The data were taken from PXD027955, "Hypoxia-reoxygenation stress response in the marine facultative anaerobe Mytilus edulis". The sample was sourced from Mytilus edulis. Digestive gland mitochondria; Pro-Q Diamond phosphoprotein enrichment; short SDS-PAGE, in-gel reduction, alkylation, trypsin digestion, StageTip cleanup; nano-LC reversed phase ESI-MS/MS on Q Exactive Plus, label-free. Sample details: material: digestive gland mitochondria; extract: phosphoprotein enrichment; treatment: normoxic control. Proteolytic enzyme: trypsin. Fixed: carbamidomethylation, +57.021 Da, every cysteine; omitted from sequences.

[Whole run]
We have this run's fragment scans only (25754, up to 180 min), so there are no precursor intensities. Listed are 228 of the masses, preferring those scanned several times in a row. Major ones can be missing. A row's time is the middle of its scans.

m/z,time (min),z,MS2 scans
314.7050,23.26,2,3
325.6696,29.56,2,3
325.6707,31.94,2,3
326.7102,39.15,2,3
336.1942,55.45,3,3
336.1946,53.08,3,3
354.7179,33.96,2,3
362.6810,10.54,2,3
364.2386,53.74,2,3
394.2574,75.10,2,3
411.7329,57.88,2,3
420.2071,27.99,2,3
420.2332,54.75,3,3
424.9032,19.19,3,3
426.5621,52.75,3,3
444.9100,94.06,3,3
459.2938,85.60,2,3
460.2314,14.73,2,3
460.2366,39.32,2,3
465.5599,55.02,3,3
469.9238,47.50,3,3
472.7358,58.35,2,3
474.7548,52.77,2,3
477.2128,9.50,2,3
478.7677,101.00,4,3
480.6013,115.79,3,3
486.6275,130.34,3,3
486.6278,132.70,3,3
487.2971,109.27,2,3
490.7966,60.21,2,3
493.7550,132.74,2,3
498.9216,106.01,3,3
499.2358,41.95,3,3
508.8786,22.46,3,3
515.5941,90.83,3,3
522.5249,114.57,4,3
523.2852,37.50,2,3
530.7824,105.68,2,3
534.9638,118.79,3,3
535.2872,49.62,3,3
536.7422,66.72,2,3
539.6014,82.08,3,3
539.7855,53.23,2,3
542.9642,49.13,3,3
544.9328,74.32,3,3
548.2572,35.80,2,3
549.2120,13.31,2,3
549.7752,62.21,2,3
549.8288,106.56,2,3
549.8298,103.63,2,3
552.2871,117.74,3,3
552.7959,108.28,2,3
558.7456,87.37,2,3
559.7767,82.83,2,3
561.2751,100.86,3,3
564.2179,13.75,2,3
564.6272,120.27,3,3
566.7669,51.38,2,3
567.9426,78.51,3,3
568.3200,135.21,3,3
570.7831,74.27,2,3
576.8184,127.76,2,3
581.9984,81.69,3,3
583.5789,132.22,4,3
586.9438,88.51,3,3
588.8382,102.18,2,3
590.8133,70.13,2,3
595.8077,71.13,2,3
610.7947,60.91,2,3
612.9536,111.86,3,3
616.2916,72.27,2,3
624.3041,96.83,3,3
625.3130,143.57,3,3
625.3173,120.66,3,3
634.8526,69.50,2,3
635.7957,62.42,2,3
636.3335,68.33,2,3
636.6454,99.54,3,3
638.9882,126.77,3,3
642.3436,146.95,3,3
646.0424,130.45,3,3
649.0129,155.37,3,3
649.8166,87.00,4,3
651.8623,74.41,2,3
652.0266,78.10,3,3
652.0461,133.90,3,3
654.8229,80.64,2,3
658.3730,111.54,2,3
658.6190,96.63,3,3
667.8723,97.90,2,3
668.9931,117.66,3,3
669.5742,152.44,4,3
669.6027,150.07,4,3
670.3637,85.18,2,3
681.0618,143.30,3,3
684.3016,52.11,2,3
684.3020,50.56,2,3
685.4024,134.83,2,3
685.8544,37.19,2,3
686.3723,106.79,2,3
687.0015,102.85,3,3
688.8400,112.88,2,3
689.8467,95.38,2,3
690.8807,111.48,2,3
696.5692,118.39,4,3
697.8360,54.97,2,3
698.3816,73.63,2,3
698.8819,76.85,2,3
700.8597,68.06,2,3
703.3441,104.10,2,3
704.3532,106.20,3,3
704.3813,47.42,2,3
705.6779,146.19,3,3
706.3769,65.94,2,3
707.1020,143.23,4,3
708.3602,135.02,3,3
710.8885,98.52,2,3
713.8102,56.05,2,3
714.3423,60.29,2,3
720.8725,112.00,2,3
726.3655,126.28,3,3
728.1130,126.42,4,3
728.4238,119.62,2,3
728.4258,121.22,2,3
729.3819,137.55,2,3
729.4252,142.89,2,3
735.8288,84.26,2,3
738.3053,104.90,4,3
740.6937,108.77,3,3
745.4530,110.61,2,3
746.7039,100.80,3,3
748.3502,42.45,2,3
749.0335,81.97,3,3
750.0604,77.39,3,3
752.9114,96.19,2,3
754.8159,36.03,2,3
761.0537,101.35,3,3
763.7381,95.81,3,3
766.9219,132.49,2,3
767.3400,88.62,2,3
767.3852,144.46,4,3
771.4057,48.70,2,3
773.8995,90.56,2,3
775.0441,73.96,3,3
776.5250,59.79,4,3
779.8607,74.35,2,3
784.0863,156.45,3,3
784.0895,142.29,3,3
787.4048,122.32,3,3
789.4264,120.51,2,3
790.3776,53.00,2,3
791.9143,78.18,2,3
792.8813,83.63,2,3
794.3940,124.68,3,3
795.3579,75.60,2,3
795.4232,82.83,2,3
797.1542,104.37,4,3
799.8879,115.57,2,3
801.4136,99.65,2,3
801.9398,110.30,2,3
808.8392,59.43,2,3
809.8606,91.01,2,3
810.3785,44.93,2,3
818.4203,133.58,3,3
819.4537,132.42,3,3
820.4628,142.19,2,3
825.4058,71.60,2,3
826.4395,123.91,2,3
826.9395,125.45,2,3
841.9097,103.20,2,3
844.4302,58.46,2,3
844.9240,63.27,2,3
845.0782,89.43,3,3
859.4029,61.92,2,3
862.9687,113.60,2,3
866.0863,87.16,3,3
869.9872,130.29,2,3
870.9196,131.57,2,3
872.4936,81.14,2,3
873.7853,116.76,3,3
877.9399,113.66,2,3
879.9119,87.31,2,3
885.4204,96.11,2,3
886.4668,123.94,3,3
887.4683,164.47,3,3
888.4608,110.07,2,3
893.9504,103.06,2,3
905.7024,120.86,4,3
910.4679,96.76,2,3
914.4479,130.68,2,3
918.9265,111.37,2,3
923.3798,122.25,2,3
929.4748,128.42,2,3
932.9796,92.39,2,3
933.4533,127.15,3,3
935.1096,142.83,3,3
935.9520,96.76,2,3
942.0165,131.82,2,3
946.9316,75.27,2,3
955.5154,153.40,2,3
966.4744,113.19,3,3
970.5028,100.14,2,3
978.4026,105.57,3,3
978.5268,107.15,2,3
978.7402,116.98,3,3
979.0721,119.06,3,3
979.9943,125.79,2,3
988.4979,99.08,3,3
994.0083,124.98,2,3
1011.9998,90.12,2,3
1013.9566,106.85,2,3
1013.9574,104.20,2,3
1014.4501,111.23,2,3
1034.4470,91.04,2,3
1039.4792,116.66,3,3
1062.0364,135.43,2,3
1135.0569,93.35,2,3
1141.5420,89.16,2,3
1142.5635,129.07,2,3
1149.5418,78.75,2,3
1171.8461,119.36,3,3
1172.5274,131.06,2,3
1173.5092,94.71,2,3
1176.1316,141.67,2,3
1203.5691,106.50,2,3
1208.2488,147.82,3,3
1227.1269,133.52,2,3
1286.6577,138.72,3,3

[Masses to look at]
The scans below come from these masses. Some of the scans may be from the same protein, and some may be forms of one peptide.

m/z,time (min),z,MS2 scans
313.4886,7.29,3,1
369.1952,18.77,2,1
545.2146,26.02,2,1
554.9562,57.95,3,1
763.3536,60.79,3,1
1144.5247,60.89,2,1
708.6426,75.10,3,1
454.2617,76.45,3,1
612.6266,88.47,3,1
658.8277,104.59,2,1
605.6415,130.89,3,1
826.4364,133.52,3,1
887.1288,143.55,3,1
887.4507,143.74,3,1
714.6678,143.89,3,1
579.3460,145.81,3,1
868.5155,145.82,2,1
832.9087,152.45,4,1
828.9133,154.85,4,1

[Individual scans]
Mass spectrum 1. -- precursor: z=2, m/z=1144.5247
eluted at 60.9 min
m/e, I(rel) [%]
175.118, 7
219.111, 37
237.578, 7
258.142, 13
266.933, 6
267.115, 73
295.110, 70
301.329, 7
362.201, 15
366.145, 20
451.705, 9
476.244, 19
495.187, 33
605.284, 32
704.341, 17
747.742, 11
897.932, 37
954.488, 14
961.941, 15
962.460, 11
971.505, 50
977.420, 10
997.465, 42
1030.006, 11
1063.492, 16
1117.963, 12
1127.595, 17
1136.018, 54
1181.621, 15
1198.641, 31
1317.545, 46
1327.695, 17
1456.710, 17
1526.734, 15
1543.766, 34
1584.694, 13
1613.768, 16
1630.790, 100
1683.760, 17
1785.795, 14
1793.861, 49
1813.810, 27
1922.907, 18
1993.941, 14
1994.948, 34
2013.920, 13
Candidate peptides:
1. YMAEYSSEEARPGIVENSQK | 0.99
From: YWHAB_Q_Z (MEDL_42393, A0A8S3TGS3)
Peak identities: {"y2-NH3": 258.14, "a2": 267.12, "b2": 295.11, "y3": 362.20, "b3": 366.15, "y4": 476.24, "b4": 495.19, "y5": 605.28, "y6": 704.34, "y9-NH3": 954.49, "y17^2+": 961.94, "y9": 971.51, "y18^2+": 997.47, "y10": 1127.60, "prec-NH3^2+": 1136.02, "y11-NH3": 1181.62, "y11": 1198.64, "b11": 1317.55, "y12": 1327.70, "y13": 1456.71, "y14-NH3": 1526.73, "y14": 1543.77, "b14": 1584.69, "y15-NH3": 1613.77, "y15": 1630.79, "b15": 1683.76, "y16": 1793.86, "y17": 1922.91, "y18": 1993.94}

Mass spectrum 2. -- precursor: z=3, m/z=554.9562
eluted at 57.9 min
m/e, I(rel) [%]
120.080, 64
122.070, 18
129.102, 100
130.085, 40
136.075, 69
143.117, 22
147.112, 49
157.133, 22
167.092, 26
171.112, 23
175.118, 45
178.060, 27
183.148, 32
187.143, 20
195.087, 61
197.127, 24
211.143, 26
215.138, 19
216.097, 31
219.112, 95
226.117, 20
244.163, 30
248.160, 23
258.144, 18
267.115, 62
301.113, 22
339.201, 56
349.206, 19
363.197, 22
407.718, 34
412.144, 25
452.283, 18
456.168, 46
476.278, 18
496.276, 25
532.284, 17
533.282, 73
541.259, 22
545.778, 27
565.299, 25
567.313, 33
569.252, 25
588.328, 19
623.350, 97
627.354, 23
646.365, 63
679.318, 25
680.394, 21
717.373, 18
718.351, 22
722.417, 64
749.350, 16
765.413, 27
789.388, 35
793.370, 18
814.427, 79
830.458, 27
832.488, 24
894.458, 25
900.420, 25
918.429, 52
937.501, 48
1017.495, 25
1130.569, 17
Candidate peptides:
1. GHPIQIVEAGEHTFK | 0.99
From: ATL (MEDL_2902, A0A8S3PUR0)
Peak identities: {"immonium F": 120.08, "y1-H2O": 129.10, "y1-NH3": 130.09, "y1": 147.11, "a2": 167.09, "b2": 195.09, "int PIQ": 339.20, "int PIQI": 452.28, "y4": 532.28, "b5": 533.28, "b6": 646.37, "int PIQIVE": 680.39, "y6": 718.35, "y7": 789.39, "y8-H2O": 900.42, "y8": 918.43, "y9": 1017.50, "y10": 1130.57}

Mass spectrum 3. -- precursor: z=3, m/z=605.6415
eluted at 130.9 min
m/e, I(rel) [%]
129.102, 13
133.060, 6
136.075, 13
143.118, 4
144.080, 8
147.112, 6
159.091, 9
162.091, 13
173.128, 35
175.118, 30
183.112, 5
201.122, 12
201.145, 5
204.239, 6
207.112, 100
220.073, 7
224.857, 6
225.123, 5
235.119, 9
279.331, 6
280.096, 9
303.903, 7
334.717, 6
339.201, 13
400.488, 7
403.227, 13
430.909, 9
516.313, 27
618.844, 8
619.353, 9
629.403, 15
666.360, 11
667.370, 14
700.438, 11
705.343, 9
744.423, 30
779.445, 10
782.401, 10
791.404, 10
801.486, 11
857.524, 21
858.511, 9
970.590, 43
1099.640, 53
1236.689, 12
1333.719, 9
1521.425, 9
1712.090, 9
Candidate peptides:
1. SFCSPHELLDLLVER | 0.99
From: SOS (MEDL_15224, A0A8S3QXW4)
Peak identities: {"y1": 175.12, "a2": 207.11, "int PH": 235.12, "y3": 403.23, "y4": 516.31, "y10^2+": 618.84, "y5": 629.40, "y11^2+": 667.37, "y6": 744.42, "y13-NH3^2+": 782.40, "y7": 857.52, "y8": 970.59, "y9": 1099.64, "y10": 1236.69}

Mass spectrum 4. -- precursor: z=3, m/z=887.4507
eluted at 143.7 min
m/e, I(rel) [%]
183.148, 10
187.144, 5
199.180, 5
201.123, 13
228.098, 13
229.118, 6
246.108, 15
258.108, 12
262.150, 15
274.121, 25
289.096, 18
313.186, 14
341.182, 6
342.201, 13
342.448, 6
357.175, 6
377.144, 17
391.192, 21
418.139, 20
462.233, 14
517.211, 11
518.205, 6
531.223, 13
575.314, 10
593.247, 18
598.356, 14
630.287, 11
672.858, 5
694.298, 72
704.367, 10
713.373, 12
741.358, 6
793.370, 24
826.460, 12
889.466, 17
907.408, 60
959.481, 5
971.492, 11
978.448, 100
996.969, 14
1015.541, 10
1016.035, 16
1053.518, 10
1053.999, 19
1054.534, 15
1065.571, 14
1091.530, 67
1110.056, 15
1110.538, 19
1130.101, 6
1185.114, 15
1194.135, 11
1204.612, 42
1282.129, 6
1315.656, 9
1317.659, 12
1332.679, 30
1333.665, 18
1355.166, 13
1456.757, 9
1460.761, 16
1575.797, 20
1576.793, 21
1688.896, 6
Candidate peptides:
1. ICQEVLDLLDKQ(deam)LLANVTSDESR | 0.65
2. other | 0.35
From: YWHAB_Q_Z (MEDL_42393, A0A8S3TGS3), if the peptide is right
Peak identities: {"int VT": 201.12, "int EV": 229.12, "int QE": 258.11, "y2": 262.15, "b2": 274.12, "int CQ": 289.10, "int EVL": 342.20, "int QEV": 357.18, "y3": 391.19, "int CQE": 418.14, "int CQEV": 517.21, "b4": 531.22, "y5": 593.25, "b5": 630.29, "y6": 694.30, "y7": 793.37, "y8": 907.41, "y17^2+": 959.48, "b8": 971.49, "y9": 978.45, "y18^2+": 1016.04, "y19^2+": 1065.57, "y10": 1091.53, "y20^2+": 1130.10, "y21-H2O^2+": 1185.11, "y21^2+": 1194.14, "y11": 1204.61, "y12-H2O": 1315.66, "y12": 1333.67, "b12": 1456.76, "y14": 1576.79}

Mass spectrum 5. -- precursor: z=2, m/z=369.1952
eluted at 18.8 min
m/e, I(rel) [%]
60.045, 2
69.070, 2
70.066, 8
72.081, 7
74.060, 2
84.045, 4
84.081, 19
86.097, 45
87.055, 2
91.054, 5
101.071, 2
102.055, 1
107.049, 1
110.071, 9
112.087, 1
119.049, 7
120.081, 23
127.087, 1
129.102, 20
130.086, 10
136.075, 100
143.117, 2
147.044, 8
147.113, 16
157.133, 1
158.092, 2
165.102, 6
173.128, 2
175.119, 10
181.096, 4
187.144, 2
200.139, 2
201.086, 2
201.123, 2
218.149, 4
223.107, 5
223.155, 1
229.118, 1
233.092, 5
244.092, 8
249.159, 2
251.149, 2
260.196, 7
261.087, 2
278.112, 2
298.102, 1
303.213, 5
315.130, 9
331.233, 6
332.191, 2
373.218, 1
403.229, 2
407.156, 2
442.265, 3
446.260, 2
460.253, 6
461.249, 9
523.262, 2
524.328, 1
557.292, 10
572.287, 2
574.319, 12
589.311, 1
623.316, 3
Candidate peptides:
1. YAGDLAK | 0.95
From: Uncharacterized protein (MEDL_3467, A0A8S3PWE5)
Peak identities: {"immonium K-NH3": 84.08, "immonium L/I": 86.10, "y1-H2O": 129.10, "y1-NH3": 130.09, "immonium Y": 136.08, "y1": 147.11, "y2-H2O": 200.14, "y2-NH3": 201.12, "y2": 218.15, "int DL": 229.12, "int AGD": 244.09, "y3": 331.23, "b4": 407.16, "y4": 446.26, "y6-NH3": 557.29, "y6": 574.32}

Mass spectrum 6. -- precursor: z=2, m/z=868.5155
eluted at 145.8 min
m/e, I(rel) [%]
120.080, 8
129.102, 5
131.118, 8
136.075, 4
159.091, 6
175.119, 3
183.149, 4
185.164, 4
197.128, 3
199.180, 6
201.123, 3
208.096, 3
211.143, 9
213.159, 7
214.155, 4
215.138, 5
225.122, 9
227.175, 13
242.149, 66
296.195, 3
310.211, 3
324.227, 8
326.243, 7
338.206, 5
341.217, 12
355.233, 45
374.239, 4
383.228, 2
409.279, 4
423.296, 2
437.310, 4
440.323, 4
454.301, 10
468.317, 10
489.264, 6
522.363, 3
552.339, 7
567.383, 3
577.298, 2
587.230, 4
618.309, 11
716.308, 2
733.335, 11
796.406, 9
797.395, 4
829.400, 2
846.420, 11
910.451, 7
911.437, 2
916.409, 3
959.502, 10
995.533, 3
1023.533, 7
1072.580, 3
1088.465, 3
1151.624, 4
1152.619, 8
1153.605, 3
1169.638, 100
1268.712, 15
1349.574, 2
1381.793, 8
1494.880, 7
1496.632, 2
Candidate peptides:
1. LQILVPLLLDEDNLK | 0.99
From: ATL (MEDL_2902, A0A8S3PUR0)
Peak identities: {"y1-H2O": 129.10, "int PL-CO": 183.15, "int LV-CO": 185.16, "int VP": 197.13, "int IL-CO": 199.18, "int PL": 211.14, "int LV": 213.16, "a2": 214.16, "b2-NH3": 225.12, "int IL": 227.18, "b2": 242.15, "int LVP": 310.21, "int PLL": 324.23, "int ILV": 326.24, "b3-NH3": 338.21, "b3": 355.23, "y3": 374.24, "int ILVP": 423.30, "int PLLL": 437.31, "a4": 440.32, "int QILV": 454.30, "b4": 468.32, "y4": 489.26, "int PLLLD": 552.34, "b5": 567.38, "y5": 618.31, "y6-NH3": 716.31, "y6": 733.34, "y7-NH3": 829.40, "y7": 846.42, "y8": 959.50, "y9": 1072.58, "y10-H2O": 1151.62, "y10-NH3": 1152.62, "y10": 1169.64, "y11": 1268.71, "y12": 1381.79, "y13": 1494.88}

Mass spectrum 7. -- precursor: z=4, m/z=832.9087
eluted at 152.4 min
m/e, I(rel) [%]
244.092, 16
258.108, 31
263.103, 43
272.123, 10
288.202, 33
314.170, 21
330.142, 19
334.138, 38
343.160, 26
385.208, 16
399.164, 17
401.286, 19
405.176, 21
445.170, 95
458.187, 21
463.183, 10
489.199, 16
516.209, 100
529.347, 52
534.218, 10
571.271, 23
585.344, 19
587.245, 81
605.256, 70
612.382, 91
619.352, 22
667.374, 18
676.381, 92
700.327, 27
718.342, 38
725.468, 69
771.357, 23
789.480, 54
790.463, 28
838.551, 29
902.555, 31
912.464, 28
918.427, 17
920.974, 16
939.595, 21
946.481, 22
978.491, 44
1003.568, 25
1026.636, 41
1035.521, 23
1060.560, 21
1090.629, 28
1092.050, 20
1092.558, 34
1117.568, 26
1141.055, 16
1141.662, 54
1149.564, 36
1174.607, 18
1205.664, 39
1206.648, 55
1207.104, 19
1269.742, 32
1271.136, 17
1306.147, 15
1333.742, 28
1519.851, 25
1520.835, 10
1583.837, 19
Candidate peptides:
1. EAFDAAIAELDNLDQESYKDSTLIM(ox)QLLR | 0.99
From: YWHAB_Q_Z (MEDL_42393, A0A8S3TGS3)
Peak identities: {"int DQ": 244.09, "int QE": 258.11, "int FD": 263.10, "y2": 288.20, "int IAE": 314.17, "b3-H2O": 330.14, "int AFD": 334.14, "int LDN": 343.16, "int AIAE": 385.21, "y3": 401.29, "int AFDA": 405.18, "b4-H2O": 445.17, "int DNLD": 458.19, "b4": 463.18, "b5-H2O": 516.21, "y4": 529.35, "b5": 534.22, "b6-H2O": 587.25, "b6": 605.26, "y5-CH4SO": 612.38, "y11^2+": 667.37, "y5": 676.38, "b7-H2O": 700.33, "b7": 718.34, "y6-CH4SO": 725.47, "b8-H2O": 771.36, "y7-CH4SO": 838.55, "y7": 902.56, "y15-NH3^2+": 912.46, "b9": 918.43, "y15^2+": 920.97, "y8-CH4SO": 939.60, "y16^2+": 978.49, "y9-CH4SO": 1026.64, "y9": 1090.63, "y18^2+": 1092.05, "y18^2+ isotope": 1092.56, "y19-CH4SO^2+": 1117.57, "y19-NH3^2+": 1141.06, "y10-CH4SO": 1141.66, "y19^2+": 1149.56, "y10": 1205.66, "y11-CH4SO": 1269.74, "y22^2+": 1306.15, "y11": 1333.74, "y13-CH4SO": 1519.85, "y13": 1583.84}

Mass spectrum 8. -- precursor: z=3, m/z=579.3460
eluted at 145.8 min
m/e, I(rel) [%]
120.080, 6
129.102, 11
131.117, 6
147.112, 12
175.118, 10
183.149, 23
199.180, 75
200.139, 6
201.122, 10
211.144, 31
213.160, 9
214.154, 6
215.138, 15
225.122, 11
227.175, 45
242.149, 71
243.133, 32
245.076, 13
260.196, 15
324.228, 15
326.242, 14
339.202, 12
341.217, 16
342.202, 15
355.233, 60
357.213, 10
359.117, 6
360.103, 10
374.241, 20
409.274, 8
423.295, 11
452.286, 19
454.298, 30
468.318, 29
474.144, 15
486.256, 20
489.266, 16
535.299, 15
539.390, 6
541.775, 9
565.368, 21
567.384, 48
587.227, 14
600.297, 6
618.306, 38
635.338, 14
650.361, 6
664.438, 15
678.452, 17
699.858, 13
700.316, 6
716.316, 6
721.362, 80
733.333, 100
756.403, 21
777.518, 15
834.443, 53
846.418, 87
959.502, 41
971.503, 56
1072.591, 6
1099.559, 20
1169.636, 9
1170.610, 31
The same neutral mass as scan 6, at another charge and at about the same time. Recurring here: scan 6's y3, y4, y5, y6, y7, y8, y9 and y10.
Candidate peptides:
1. LQILVPLLLDEDNLK | 0.99
From: ATL (MEDL_2902, A0A8S3PUR0)
Peak identities: {"y1-H2O": 129.10, "y1": 147.11, "int PL-CO": 183.15, "int PL": 211.14, "int LV": 213.16, "a2": 214.15, "b2-NH3": 225.12, "b2": 242.15, "int DE": 245.08, "y2": 260.20, "int PLL": 324.23, "int ILV": 326.24, "int LLD": 342.20, "b3": 355.23, "y3-NH3": 357.21, "int EDN": 359.12, "int DED": 360.10, "y3": 374.24, "int ILVP": 423.30, "int QILV": 454.30, "b4": 468.32, "int DEDN": 474.14, "y4": 489.27, "a5": 539.39, "b5": 567.38, "y5-H2O": 600.30, "y5": 618.31, "b6": 664.44, "y6-NH3": 716.32, "y6": 733.33, "b7": 777.52, "y7": 846.42, "y8": 959.50, "y9": 1072.59, "y10": 1169.64}
Probably co-isolated: LILEVAQHLGENFVR, 3+, precursor 580.00. Ions: y1 175.12, b2 227.18, y4 535.30, y6 721.36, y7 834.44, y8 971.50, y9 1099.56

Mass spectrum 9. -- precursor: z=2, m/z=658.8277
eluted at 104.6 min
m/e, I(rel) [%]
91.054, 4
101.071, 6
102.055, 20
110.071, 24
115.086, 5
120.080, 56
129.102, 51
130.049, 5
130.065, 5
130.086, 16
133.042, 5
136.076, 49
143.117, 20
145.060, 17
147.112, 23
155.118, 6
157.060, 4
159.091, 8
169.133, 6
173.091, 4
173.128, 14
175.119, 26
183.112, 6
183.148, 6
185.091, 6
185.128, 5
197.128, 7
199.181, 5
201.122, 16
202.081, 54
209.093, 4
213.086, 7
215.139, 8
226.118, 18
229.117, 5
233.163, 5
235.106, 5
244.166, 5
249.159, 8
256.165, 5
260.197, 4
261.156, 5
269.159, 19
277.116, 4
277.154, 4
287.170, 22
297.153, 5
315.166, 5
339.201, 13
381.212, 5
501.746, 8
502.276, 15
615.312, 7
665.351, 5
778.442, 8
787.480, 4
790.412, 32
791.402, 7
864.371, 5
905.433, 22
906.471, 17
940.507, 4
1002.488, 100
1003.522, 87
Candidate peptides:
1. SGGLPDMEEIIR | 0.99
From: Phosphatidate cytidylyltransferase, mitochondrial (MEDL_48241, A0A8S3TYR4)
Peak identities: {"immonium E": 102.06, "b2": 145.06, "y1": 175.12, "b3": 202.08, "a4": 287.17, "b4-H2O": 297.15, "b4": 315.17, "y8^2+": 501.75, "y11^2+": 615.31, "y6": 790.41, "y7": 905.43, "y8": 1002.49}

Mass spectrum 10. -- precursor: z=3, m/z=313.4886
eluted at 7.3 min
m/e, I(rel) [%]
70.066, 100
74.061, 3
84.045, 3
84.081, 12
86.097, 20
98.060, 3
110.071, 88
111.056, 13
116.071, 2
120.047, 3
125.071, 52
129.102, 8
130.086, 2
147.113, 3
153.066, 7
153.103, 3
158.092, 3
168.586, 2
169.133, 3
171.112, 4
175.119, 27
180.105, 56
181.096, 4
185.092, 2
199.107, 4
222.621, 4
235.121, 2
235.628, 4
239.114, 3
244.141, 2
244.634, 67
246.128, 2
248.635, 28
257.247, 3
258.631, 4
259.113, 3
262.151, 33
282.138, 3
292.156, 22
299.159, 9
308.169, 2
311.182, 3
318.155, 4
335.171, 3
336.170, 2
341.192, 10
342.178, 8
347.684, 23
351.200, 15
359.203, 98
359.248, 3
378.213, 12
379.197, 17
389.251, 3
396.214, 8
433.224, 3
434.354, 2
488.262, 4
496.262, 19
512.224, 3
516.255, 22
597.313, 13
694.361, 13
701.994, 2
Candidate peptides:
1. M(ox)PPTHPSR | 0.99
From: YWHAB_Q_Z (MEDL_42393, A0A8S3TGS3)
Peak identities: {"immonium P": 70.07, "immonium T": 74.06, "immonium H": 110.07, "a1": 120.05, "y1-NH3": 158.09, "int PT-CO": 171.11, "y1": 175.12, "y3^2+": 180.11, "b2-CH4SO": 181.10, "int PS": 185.09, "int PT": 199.11, "int HP": 235.12, "int TH": 239.11, "y2-H2O": 244.14, "y4^2+": 248.64, "y2": 262.15, "prec-CH4SO^3+": 292.16, "y5^2+": 299.16, "y3-H2O": 341.19, "y3-NH3": 342.18, "y6^2+": 347.68, "y3": 359.20, "b4-CH4SO": 379.20, "y7^2+": 396.21, "y4": 496.26, "b5-CH4SO": 516.26, "y5": 597.31, "y6": 694.36}

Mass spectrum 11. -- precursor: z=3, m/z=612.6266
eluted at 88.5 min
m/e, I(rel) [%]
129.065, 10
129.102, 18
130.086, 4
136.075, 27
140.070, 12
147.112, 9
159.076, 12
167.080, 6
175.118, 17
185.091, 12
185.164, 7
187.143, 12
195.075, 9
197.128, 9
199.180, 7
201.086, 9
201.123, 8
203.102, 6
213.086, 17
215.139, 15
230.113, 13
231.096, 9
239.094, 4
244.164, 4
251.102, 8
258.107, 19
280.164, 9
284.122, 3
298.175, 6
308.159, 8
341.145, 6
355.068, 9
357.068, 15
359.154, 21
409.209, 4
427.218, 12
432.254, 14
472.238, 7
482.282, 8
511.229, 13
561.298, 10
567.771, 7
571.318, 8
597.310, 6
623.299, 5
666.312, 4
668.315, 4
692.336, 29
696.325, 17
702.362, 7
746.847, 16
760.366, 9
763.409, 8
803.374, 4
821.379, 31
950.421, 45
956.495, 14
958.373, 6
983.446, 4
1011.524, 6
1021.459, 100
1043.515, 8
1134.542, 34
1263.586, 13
Candidate peptides:
1. ETITGAEIAEEMEKER | 0.99
From: ASAP (MEDL_57676, A0A8S3UPQ2)
Peak identities: {"int GA": 129.07, "int TG": 159.08, "y1": 175.12, "int TI-CO": 187.14, "int TI-H2O": 197.13, "int AE": 201.09, "a2": 203.10, "b2-H2O": 213.09, "int TI": 215.14, "int TGA": 230.11, "b2": 231.10, "int GAE": 258.11, "int TGAE": 359.15, "b4-H2O": 427.22, "y3": 432.25, "y8^2+": 511.23, "y4": 561.30, "y9^2+": 567.77, "y5": 692.34, "y12^2+": 696.33, "y13^2+": 746.85, "y6-H2O": 803.37, "y6": 821.38, "y7": 950.42, "y8": 1021.46, "y9": 1134.54, "y10": 1263.59}

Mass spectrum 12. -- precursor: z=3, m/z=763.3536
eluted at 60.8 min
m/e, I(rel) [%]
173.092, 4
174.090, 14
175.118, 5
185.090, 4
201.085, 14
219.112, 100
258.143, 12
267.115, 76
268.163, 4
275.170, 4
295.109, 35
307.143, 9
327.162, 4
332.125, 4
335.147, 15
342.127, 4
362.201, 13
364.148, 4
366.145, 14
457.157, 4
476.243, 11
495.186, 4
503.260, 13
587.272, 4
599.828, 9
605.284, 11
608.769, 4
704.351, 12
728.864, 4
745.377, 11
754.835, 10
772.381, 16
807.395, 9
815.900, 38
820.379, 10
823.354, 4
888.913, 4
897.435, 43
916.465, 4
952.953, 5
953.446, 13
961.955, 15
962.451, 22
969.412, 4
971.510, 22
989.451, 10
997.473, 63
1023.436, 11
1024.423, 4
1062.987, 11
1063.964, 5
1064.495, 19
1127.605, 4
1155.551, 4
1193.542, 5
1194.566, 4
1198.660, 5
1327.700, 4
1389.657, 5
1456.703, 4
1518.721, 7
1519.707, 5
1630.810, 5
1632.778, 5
The same neutral mass as scan 1, in a different charge state and at about the same time. The peaks in common include that scan's y9, y10, y11, y12, y13, y15, y17^2+ and y18^2+.
Candidate peptides:
1. YMAEYSSEEARPGIVENSQK | 0.99
From: YWHAB_Q_Z (MEDL_42393, A0A8S3TGS3)
Peak identities: {"y3-NH3^2+": 173.09, "int AE": 201.09, "y2-NH3": 258.14, "a2": 267.12, "int PGI": 268.16, "y2": 275.17, "b2": 295.11, "int MAE": 332.13, "y3": 362.20, "int AEY": 364.15, "b3": 366.15, "y4": 476.24, "b4": 495.19, "y5-H2O": 587.27, "y11^2+": 599.83, "y5": 605.28, "y6": 704.35, "y13^2+": 728.86, "y14^2+": 772.38, "y15-NH3^2+": 807.40, "y15^2+": 815.90, "y16-NH3^2+": 888.91, "y16^2+": 897.44, "y17-H2O^2+": 952.95, "y17-NH3^2+": 953.45, "y17^2+": 961.96, "y17^2+ isotope": 962.45, "y9": 971.51, "y18^2+": 997.47, "y19^2+": 1062.99, "y10": 1127.61, "y11": 1198.66, "y12": 1327.70, "y13": 1456.70, "y15": 1630.81}

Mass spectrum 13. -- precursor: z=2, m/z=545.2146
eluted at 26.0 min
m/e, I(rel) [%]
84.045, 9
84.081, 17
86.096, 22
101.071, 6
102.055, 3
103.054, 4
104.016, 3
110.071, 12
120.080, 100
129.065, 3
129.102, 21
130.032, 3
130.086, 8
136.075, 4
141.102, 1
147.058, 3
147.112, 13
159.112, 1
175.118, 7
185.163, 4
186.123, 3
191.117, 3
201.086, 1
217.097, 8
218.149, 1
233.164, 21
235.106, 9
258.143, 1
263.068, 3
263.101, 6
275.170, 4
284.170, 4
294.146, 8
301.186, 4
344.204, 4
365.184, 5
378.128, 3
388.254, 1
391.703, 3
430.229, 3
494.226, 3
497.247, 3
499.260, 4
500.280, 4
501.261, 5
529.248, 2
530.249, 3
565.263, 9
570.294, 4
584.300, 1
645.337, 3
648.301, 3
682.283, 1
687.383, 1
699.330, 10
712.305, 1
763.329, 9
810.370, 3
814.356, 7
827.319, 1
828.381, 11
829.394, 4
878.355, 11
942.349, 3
Candidate peptides:
1. FDDM(ox)AEAM(ox)K | 0.99
From: YWHAB_Q_Z (MEDL_42393, A0A8S3TGS3)
Peak identities: {"immonium E-H2O": 84.05, "immonium K-NH3": 84.08, "immonium E": 102.06, "immonium F": 120.08, "y1-H2O": 129.10, "y1-NH3": 130.09, "y1": 147.11, "a2": 235.11, "b2": 263.10, "y2": 294.15, "y3-CH4SO": 301.19, "y3": 365.18, "b3": 378.13, "y4-CH4SO": 430.23, "y4": 494.23, "y5-CH4SO": 501.26, "y5": 565.26, "y6-CH4SO": 648.30, "y6": 712.31, "y7-CH4SO": 763.33, "y7": 827.32, "y8-CH4SO": 878.36, "y8": 942.35}

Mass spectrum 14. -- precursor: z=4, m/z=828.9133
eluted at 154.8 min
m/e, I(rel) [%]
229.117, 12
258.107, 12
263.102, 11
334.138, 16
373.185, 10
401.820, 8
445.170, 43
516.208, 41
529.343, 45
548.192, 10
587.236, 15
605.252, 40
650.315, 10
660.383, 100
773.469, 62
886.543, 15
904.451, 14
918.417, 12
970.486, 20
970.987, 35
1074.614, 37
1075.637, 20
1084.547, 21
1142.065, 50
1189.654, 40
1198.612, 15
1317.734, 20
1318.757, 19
Against scan 7, the neutral mass is about 15.98 Da lighter. Recurring here: scan 7's b6, b9 and y4. Shifted by that mass, divided by the ion's charge: that scan's y11 to 1317.73, y16^2+ to 970.49.
Candidate peptides:
1. EAFDAAIAELDNLDQESYKDSTLIMQLLR | 0.90
From: YWHAB_Q_Z (MEDL_42393, A0A8S3TGS3)
Peak identities: {"int LD": 229.12, "int QE": 258.11, "int FD": 263.10, "int AFD": 334.14, "b4-H2O": 445.17, "b5-H2O": 516.21, "y4": 529.34, "b6-H2O": 587.24, "b6": 605.25, "y5": 660.38, "y6": 773.47, "y7": 886.54, "y15-NH3^2+": 904.45, "b9": 918.42, "y16^2+": 970.49, "y16^2+ isotope": 970.99, "y9": 1074.61, "y10": 1189.65, "y11": 1317.73}

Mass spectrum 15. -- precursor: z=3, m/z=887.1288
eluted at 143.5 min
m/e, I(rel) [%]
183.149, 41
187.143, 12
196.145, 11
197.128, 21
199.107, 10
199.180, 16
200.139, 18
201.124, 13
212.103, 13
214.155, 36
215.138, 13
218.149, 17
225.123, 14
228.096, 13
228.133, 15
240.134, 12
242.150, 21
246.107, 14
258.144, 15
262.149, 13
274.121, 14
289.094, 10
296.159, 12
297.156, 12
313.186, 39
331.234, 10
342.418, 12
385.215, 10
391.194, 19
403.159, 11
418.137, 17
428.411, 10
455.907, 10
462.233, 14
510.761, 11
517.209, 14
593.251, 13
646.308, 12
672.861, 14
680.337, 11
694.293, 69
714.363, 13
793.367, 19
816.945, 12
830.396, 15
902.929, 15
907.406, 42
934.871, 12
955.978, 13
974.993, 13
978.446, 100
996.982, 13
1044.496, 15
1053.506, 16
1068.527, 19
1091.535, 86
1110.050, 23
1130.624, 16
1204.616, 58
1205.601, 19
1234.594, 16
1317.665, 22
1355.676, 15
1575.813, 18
Candidate peptides:
1. ICQEVLDLLDKQLLANVTSDESR | 0.99
From: YWHAB_Q_Z (MEDL_42393, A0A8S3TGS3)
Peak identities: {"y2": 262.15, "b2": 274.12, "y3": 391.19, "int CQE": 418.14, "int CQEV": 517.21, "y5": 593.25, "y6": 694.29, "y7": 793.37, "y8": 907.41, "y9": 978.45, "y10": 1091.54, "y11": 1204.62, "b22-NH3^2+": 1234.59, "y14": 1575.81}

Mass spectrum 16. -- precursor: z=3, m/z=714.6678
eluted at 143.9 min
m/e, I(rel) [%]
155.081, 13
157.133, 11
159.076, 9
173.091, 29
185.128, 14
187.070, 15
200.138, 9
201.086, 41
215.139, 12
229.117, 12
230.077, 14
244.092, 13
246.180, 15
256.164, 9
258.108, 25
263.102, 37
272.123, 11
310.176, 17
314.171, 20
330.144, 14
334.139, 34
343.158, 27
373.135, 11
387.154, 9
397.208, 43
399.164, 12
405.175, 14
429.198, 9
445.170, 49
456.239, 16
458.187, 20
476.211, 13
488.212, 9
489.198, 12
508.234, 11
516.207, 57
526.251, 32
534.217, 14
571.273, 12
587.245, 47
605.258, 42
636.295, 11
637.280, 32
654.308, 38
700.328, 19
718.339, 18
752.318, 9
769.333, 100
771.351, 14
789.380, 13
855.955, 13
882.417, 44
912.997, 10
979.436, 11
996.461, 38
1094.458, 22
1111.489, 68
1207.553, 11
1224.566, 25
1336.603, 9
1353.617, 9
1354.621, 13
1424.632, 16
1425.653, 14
Relative to scan 7, the neutral mass is about 1186.62 Da lighter. Shared peaks include that scan's b5, b6 and b7. Moved by the same mass: scan 7's y13 to 397.21 (y3 here).
Candidate peptides:
1. EAFDAAIAELDNLDQESYK | 0.99
From: YWHAB_Q_Z (MEDL_42393, A0A8S3TGS3)
Peak identities: {"int AI-CO": 157.13, "int DA-CO": 159.08, "a2": 173.09, "int AI": 185.13, "int DA": 187.07, "b2": 201.09, "int LD": 229.12, "int DN": 230.08, "int DQ": 244.09, "int AAI": 256.16, "int QE": 258.11, "int FD": 263.10, "y2": 310.18, "int IAE": 314.17, "b3-H2O": 330.14, "int AFD": 334.14, "int LDN": 343.16, "int DQE": 373.14, "y3": 397.21, "int AFDA": 405.18, "int AELD": 429.20, "b4-H2O": 445.17, "int DNLD": 458.19, "y4-H2O": 508.23, "b5-H2O": 516.21, "y4": 526.25, "b5": 534.22, "b6-H2O": 587.25, "b6": 605.26, "y5-H2O": 636.30, "y5-NH3": 637.28, "y5": 654.31, "b7-H2O": 700.33, "b7": 718.34, "y6": 769.33, "b8": 789.38, "y7": 882.42, "y8-NH3": 979.44, "y8": 996.46, "y9-NH3": 1094.46, "y9": 1111.49, "y10-NH3": 1207.55, "y10": 1224.57, "y11-NH3": 1336.60, "y11": 1353.62, "y11 isotope": 1354.62}

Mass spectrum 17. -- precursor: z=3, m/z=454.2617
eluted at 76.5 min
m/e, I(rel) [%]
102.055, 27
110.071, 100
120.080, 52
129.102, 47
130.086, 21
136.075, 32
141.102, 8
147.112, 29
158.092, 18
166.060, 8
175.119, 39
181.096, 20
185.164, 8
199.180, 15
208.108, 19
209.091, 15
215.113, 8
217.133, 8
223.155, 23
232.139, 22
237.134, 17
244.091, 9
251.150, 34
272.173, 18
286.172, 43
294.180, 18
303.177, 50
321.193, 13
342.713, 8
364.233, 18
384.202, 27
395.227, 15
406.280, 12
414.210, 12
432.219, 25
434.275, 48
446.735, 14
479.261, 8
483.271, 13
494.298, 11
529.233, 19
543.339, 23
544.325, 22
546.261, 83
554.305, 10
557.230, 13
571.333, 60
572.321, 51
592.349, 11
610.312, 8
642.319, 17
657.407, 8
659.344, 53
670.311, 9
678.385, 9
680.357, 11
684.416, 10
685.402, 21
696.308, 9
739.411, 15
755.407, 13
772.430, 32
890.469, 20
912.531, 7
Candidate peptides:
1. QPLLHLLNEAGR | 0.99
From: CPD (MEDL_19239, A0A8S3RDM3)
Peak identities: {"immonium E": 102.06, "immonium H": 110.07, "y1-NH3": 158.09, "y1": 175.12, "b2-H2O": 208.11, "b2-NH3": 209.09, "y2-NH3": 215.11, "int LH-CO": 223.16, "y2": 232.14, "int NE": 244.09, "int LH": 251.15, "b5-H2O^2+": 286.17, "y3": 303.18, "b3-H2O": 321.19, "b6-H2O^2+": 342.71, "int LLH": 364.23, "y4-H2O": 414.21, "y4": 432.22, "b4-H2O": 434.28, "y8-NH3^2+": 446.74, "y5-NH3": 529.23, "y5": 546.26, "b5-H2O": 571.33, "b5-NH3": 572.32, "y6-NH3": 642.32, "y6": 659.34, "b6-H2O": 684.42, "b6-NH3": 685.40, "y7-NH3": 755.41, "y7": 772.43, "b8-NH3": 912.53}
Probably co-isolated: VHFVAEGEVTFK, 3+, precursor 454.91. Ions: y1 147.11, b2 237.13, y2 294.18, b3 384.20, y3 395.23, b4 483.27, y4 494.30, b5 554.31, y6 680.36

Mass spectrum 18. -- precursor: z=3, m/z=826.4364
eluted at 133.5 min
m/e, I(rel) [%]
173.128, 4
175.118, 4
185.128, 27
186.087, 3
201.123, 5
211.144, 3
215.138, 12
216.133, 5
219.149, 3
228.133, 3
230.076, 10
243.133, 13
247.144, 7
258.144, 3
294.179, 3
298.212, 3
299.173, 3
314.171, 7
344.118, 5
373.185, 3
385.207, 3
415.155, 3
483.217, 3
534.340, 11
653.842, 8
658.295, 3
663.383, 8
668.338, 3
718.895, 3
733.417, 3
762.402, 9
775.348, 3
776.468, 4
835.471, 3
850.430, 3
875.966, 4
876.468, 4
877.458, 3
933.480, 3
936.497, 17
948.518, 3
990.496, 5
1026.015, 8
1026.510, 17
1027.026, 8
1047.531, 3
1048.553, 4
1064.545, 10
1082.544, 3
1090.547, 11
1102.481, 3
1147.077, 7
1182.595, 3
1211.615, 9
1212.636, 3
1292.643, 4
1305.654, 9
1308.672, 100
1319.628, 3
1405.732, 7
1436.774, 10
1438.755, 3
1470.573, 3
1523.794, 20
Candidate peptides:
1. LALEANDNISKPFQCLEFLVR | 0.99
From: ATL (MEDL_2902, A0A8S3PUR0)
Peak identities: {"int IS-CO": 173.13, "y1": 175.12, "b2": 185.13, "int AN": 186.09, "int IS": 201.12, "int LE-CO": 215.14, "int SK": 216.13, "int NI": 228.13, "int ND": 230.08, "int LE": 243.13, "b3": 298.21, "int ALE": 314.17, "int NDN": 344.12, "int PFQ": 373.19, "int ALEA": 385.21, "int ANDN": 415.16, "y4": 534.34, "y5": 663.38, "y11^2+": 718.90, "y12^2+": 762.40, "y6": 776.47, "y14^2+": 875.97, "y14^2+ isotope": 876.47, "y15^2+": 933.48, "y7": 936.50, "y16^2+": 990.50, "y17^2+": 1026.02, "y17^2+ isotope": 1026.51, "y8-NH3": 1047.53, "y8": 1064.55, "y18^2+": 1090.55, "y19^2+": 1147.08, "y20^2+": 1182.60, "y9": 1211.62, "y10": 1308.67, "y11": 1436.77, "y12": 1523.79}

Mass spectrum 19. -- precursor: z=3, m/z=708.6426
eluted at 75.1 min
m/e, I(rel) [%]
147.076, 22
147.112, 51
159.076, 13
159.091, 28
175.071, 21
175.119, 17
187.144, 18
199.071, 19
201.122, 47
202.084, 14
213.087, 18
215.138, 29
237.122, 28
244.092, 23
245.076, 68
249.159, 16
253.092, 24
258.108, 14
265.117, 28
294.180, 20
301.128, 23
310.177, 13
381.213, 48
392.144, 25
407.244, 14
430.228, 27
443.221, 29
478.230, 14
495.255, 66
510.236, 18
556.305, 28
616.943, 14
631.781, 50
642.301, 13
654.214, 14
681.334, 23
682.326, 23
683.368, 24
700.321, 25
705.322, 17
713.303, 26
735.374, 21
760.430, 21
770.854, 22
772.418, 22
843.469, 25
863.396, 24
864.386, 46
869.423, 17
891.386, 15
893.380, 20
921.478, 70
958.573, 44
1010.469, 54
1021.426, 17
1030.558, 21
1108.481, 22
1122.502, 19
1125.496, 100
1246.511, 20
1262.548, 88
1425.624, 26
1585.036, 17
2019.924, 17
Candidate peptides:
1. SSM(ox)TYLYHDSNQWNSFK | 0.99
From: PXMP4 (MEDL_52754, A0A8S3UGY7)
Peak identities: {"a2": 147.08, "y1": 147.11, "immonium W": 159.09, "b2": 175.07, "b3-CH4SO": 258.11, "y2": 294.18, "y3": 381.21, "y4-NH3": 478.23, "y4": 495.26, "y10^2+": 631.78, "y5": 681.33, "y11^2+": 713.30, "y8": 1010.47, "y9-NH3": 1108.48, "y9": 1125.50, "y10": 1262.55, "y11": 1425.62}

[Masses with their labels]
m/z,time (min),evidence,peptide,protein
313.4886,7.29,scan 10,M(ox)PPTHPSR,YWHAB_Q_Z (A0A8S3TGS3)
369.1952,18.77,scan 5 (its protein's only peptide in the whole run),YAGDLAK,Uncharacterized protein (A0A8S3PWE5) (rests on one peptide)
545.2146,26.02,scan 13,FDDM(ox)AEAM(ox)K,YWHAB_Q_Z (A0A8S3TGS3)
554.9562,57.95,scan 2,GHPIQIVEAGEHTFK,ATL (A0A8S3PUR0)
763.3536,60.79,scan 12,YMAEYSSEEARPGIVENSQK,YWHAB_Q_Z (A0A8S3TGS3)
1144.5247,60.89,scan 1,YMAEYSSEEARPGIVENSQK,YWHAB_Q_Z (A0A8S3TGS3)
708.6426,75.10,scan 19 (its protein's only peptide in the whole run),SSM(ox)TYLYHDSNQWNSFK,PXMP4 (A0A8S3UGY7) (rests on one peptide)
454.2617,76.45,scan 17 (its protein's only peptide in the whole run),QPLLHLLNEAGR,CPD (A0A8S3RDM3) (rests on one peptide)
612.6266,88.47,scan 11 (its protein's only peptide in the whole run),ETITGAEIAEEMEKER,ASAP (A0A8S3UPQ2) (rests on one peptide)
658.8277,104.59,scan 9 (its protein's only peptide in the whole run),SGGLPDMEEIIR,"Phosphatidate cytidylyltransferase, mitochondrial (A0A8S3TYR4) (rests on one peptide)"
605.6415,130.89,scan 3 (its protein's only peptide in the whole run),SFCSPHELLDLLVER,SOS (A0A8S3QXW4) (rests on one peptide)
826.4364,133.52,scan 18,LALEANDNISKPFQCLEFLVR,ATL (A0A8S3PUR0)
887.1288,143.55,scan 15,ICQEVLDLLDKQLLANVTSDESR,YWHAB_Q_Z (A0A8S3TGS3)
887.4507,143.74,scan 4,ICQEVLDLLDKQ(deam)LLANVTSDESR (uncertain),"YWHAB_Q_Z (A0A8S3TGS3), if the peptide is right"
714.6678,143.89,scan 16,EAFDAAIAELDNLDQESYK,YWHAB_Q_Z (A0A8S3TGS3)
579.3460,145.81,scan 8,LQILVPLLLDEDNLK,ATL (A0A8S3PUR0)
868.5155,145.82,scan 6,LQILVPLLLDEDNLK,ATL (A0A8S3PUR0)
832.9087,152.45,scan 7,EAFDAAIAELDNLDQESYKDSTLIM(ox)QLLR,YWHAB_Q_Z (A0A8S3TGS3)
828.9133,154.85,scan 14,EAFDAAIAELDNLDQESYKDSTLIMQLLR,YWHAB_Q_Z (A0A8S3TGS3)

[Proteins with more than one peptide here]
- Scans 1, 7, 10, 12, 13, 14, 15 and 16: 6 peptides of YWHAB_Q_Z (MEDL_42393, A0A8S3TGS3). These scans cover residues 22-30, 101-123, 136-155, 168-175 and 202-230 of its 248 residues. Scan 4 may belong here too.
- Scans 2, 6, 8 and 18: 3 peptides of ATL (MEDL_2902, A0A8S3PUR0). These scans cover residues 18-32, 184-204 and 284-298 of its 508 residues.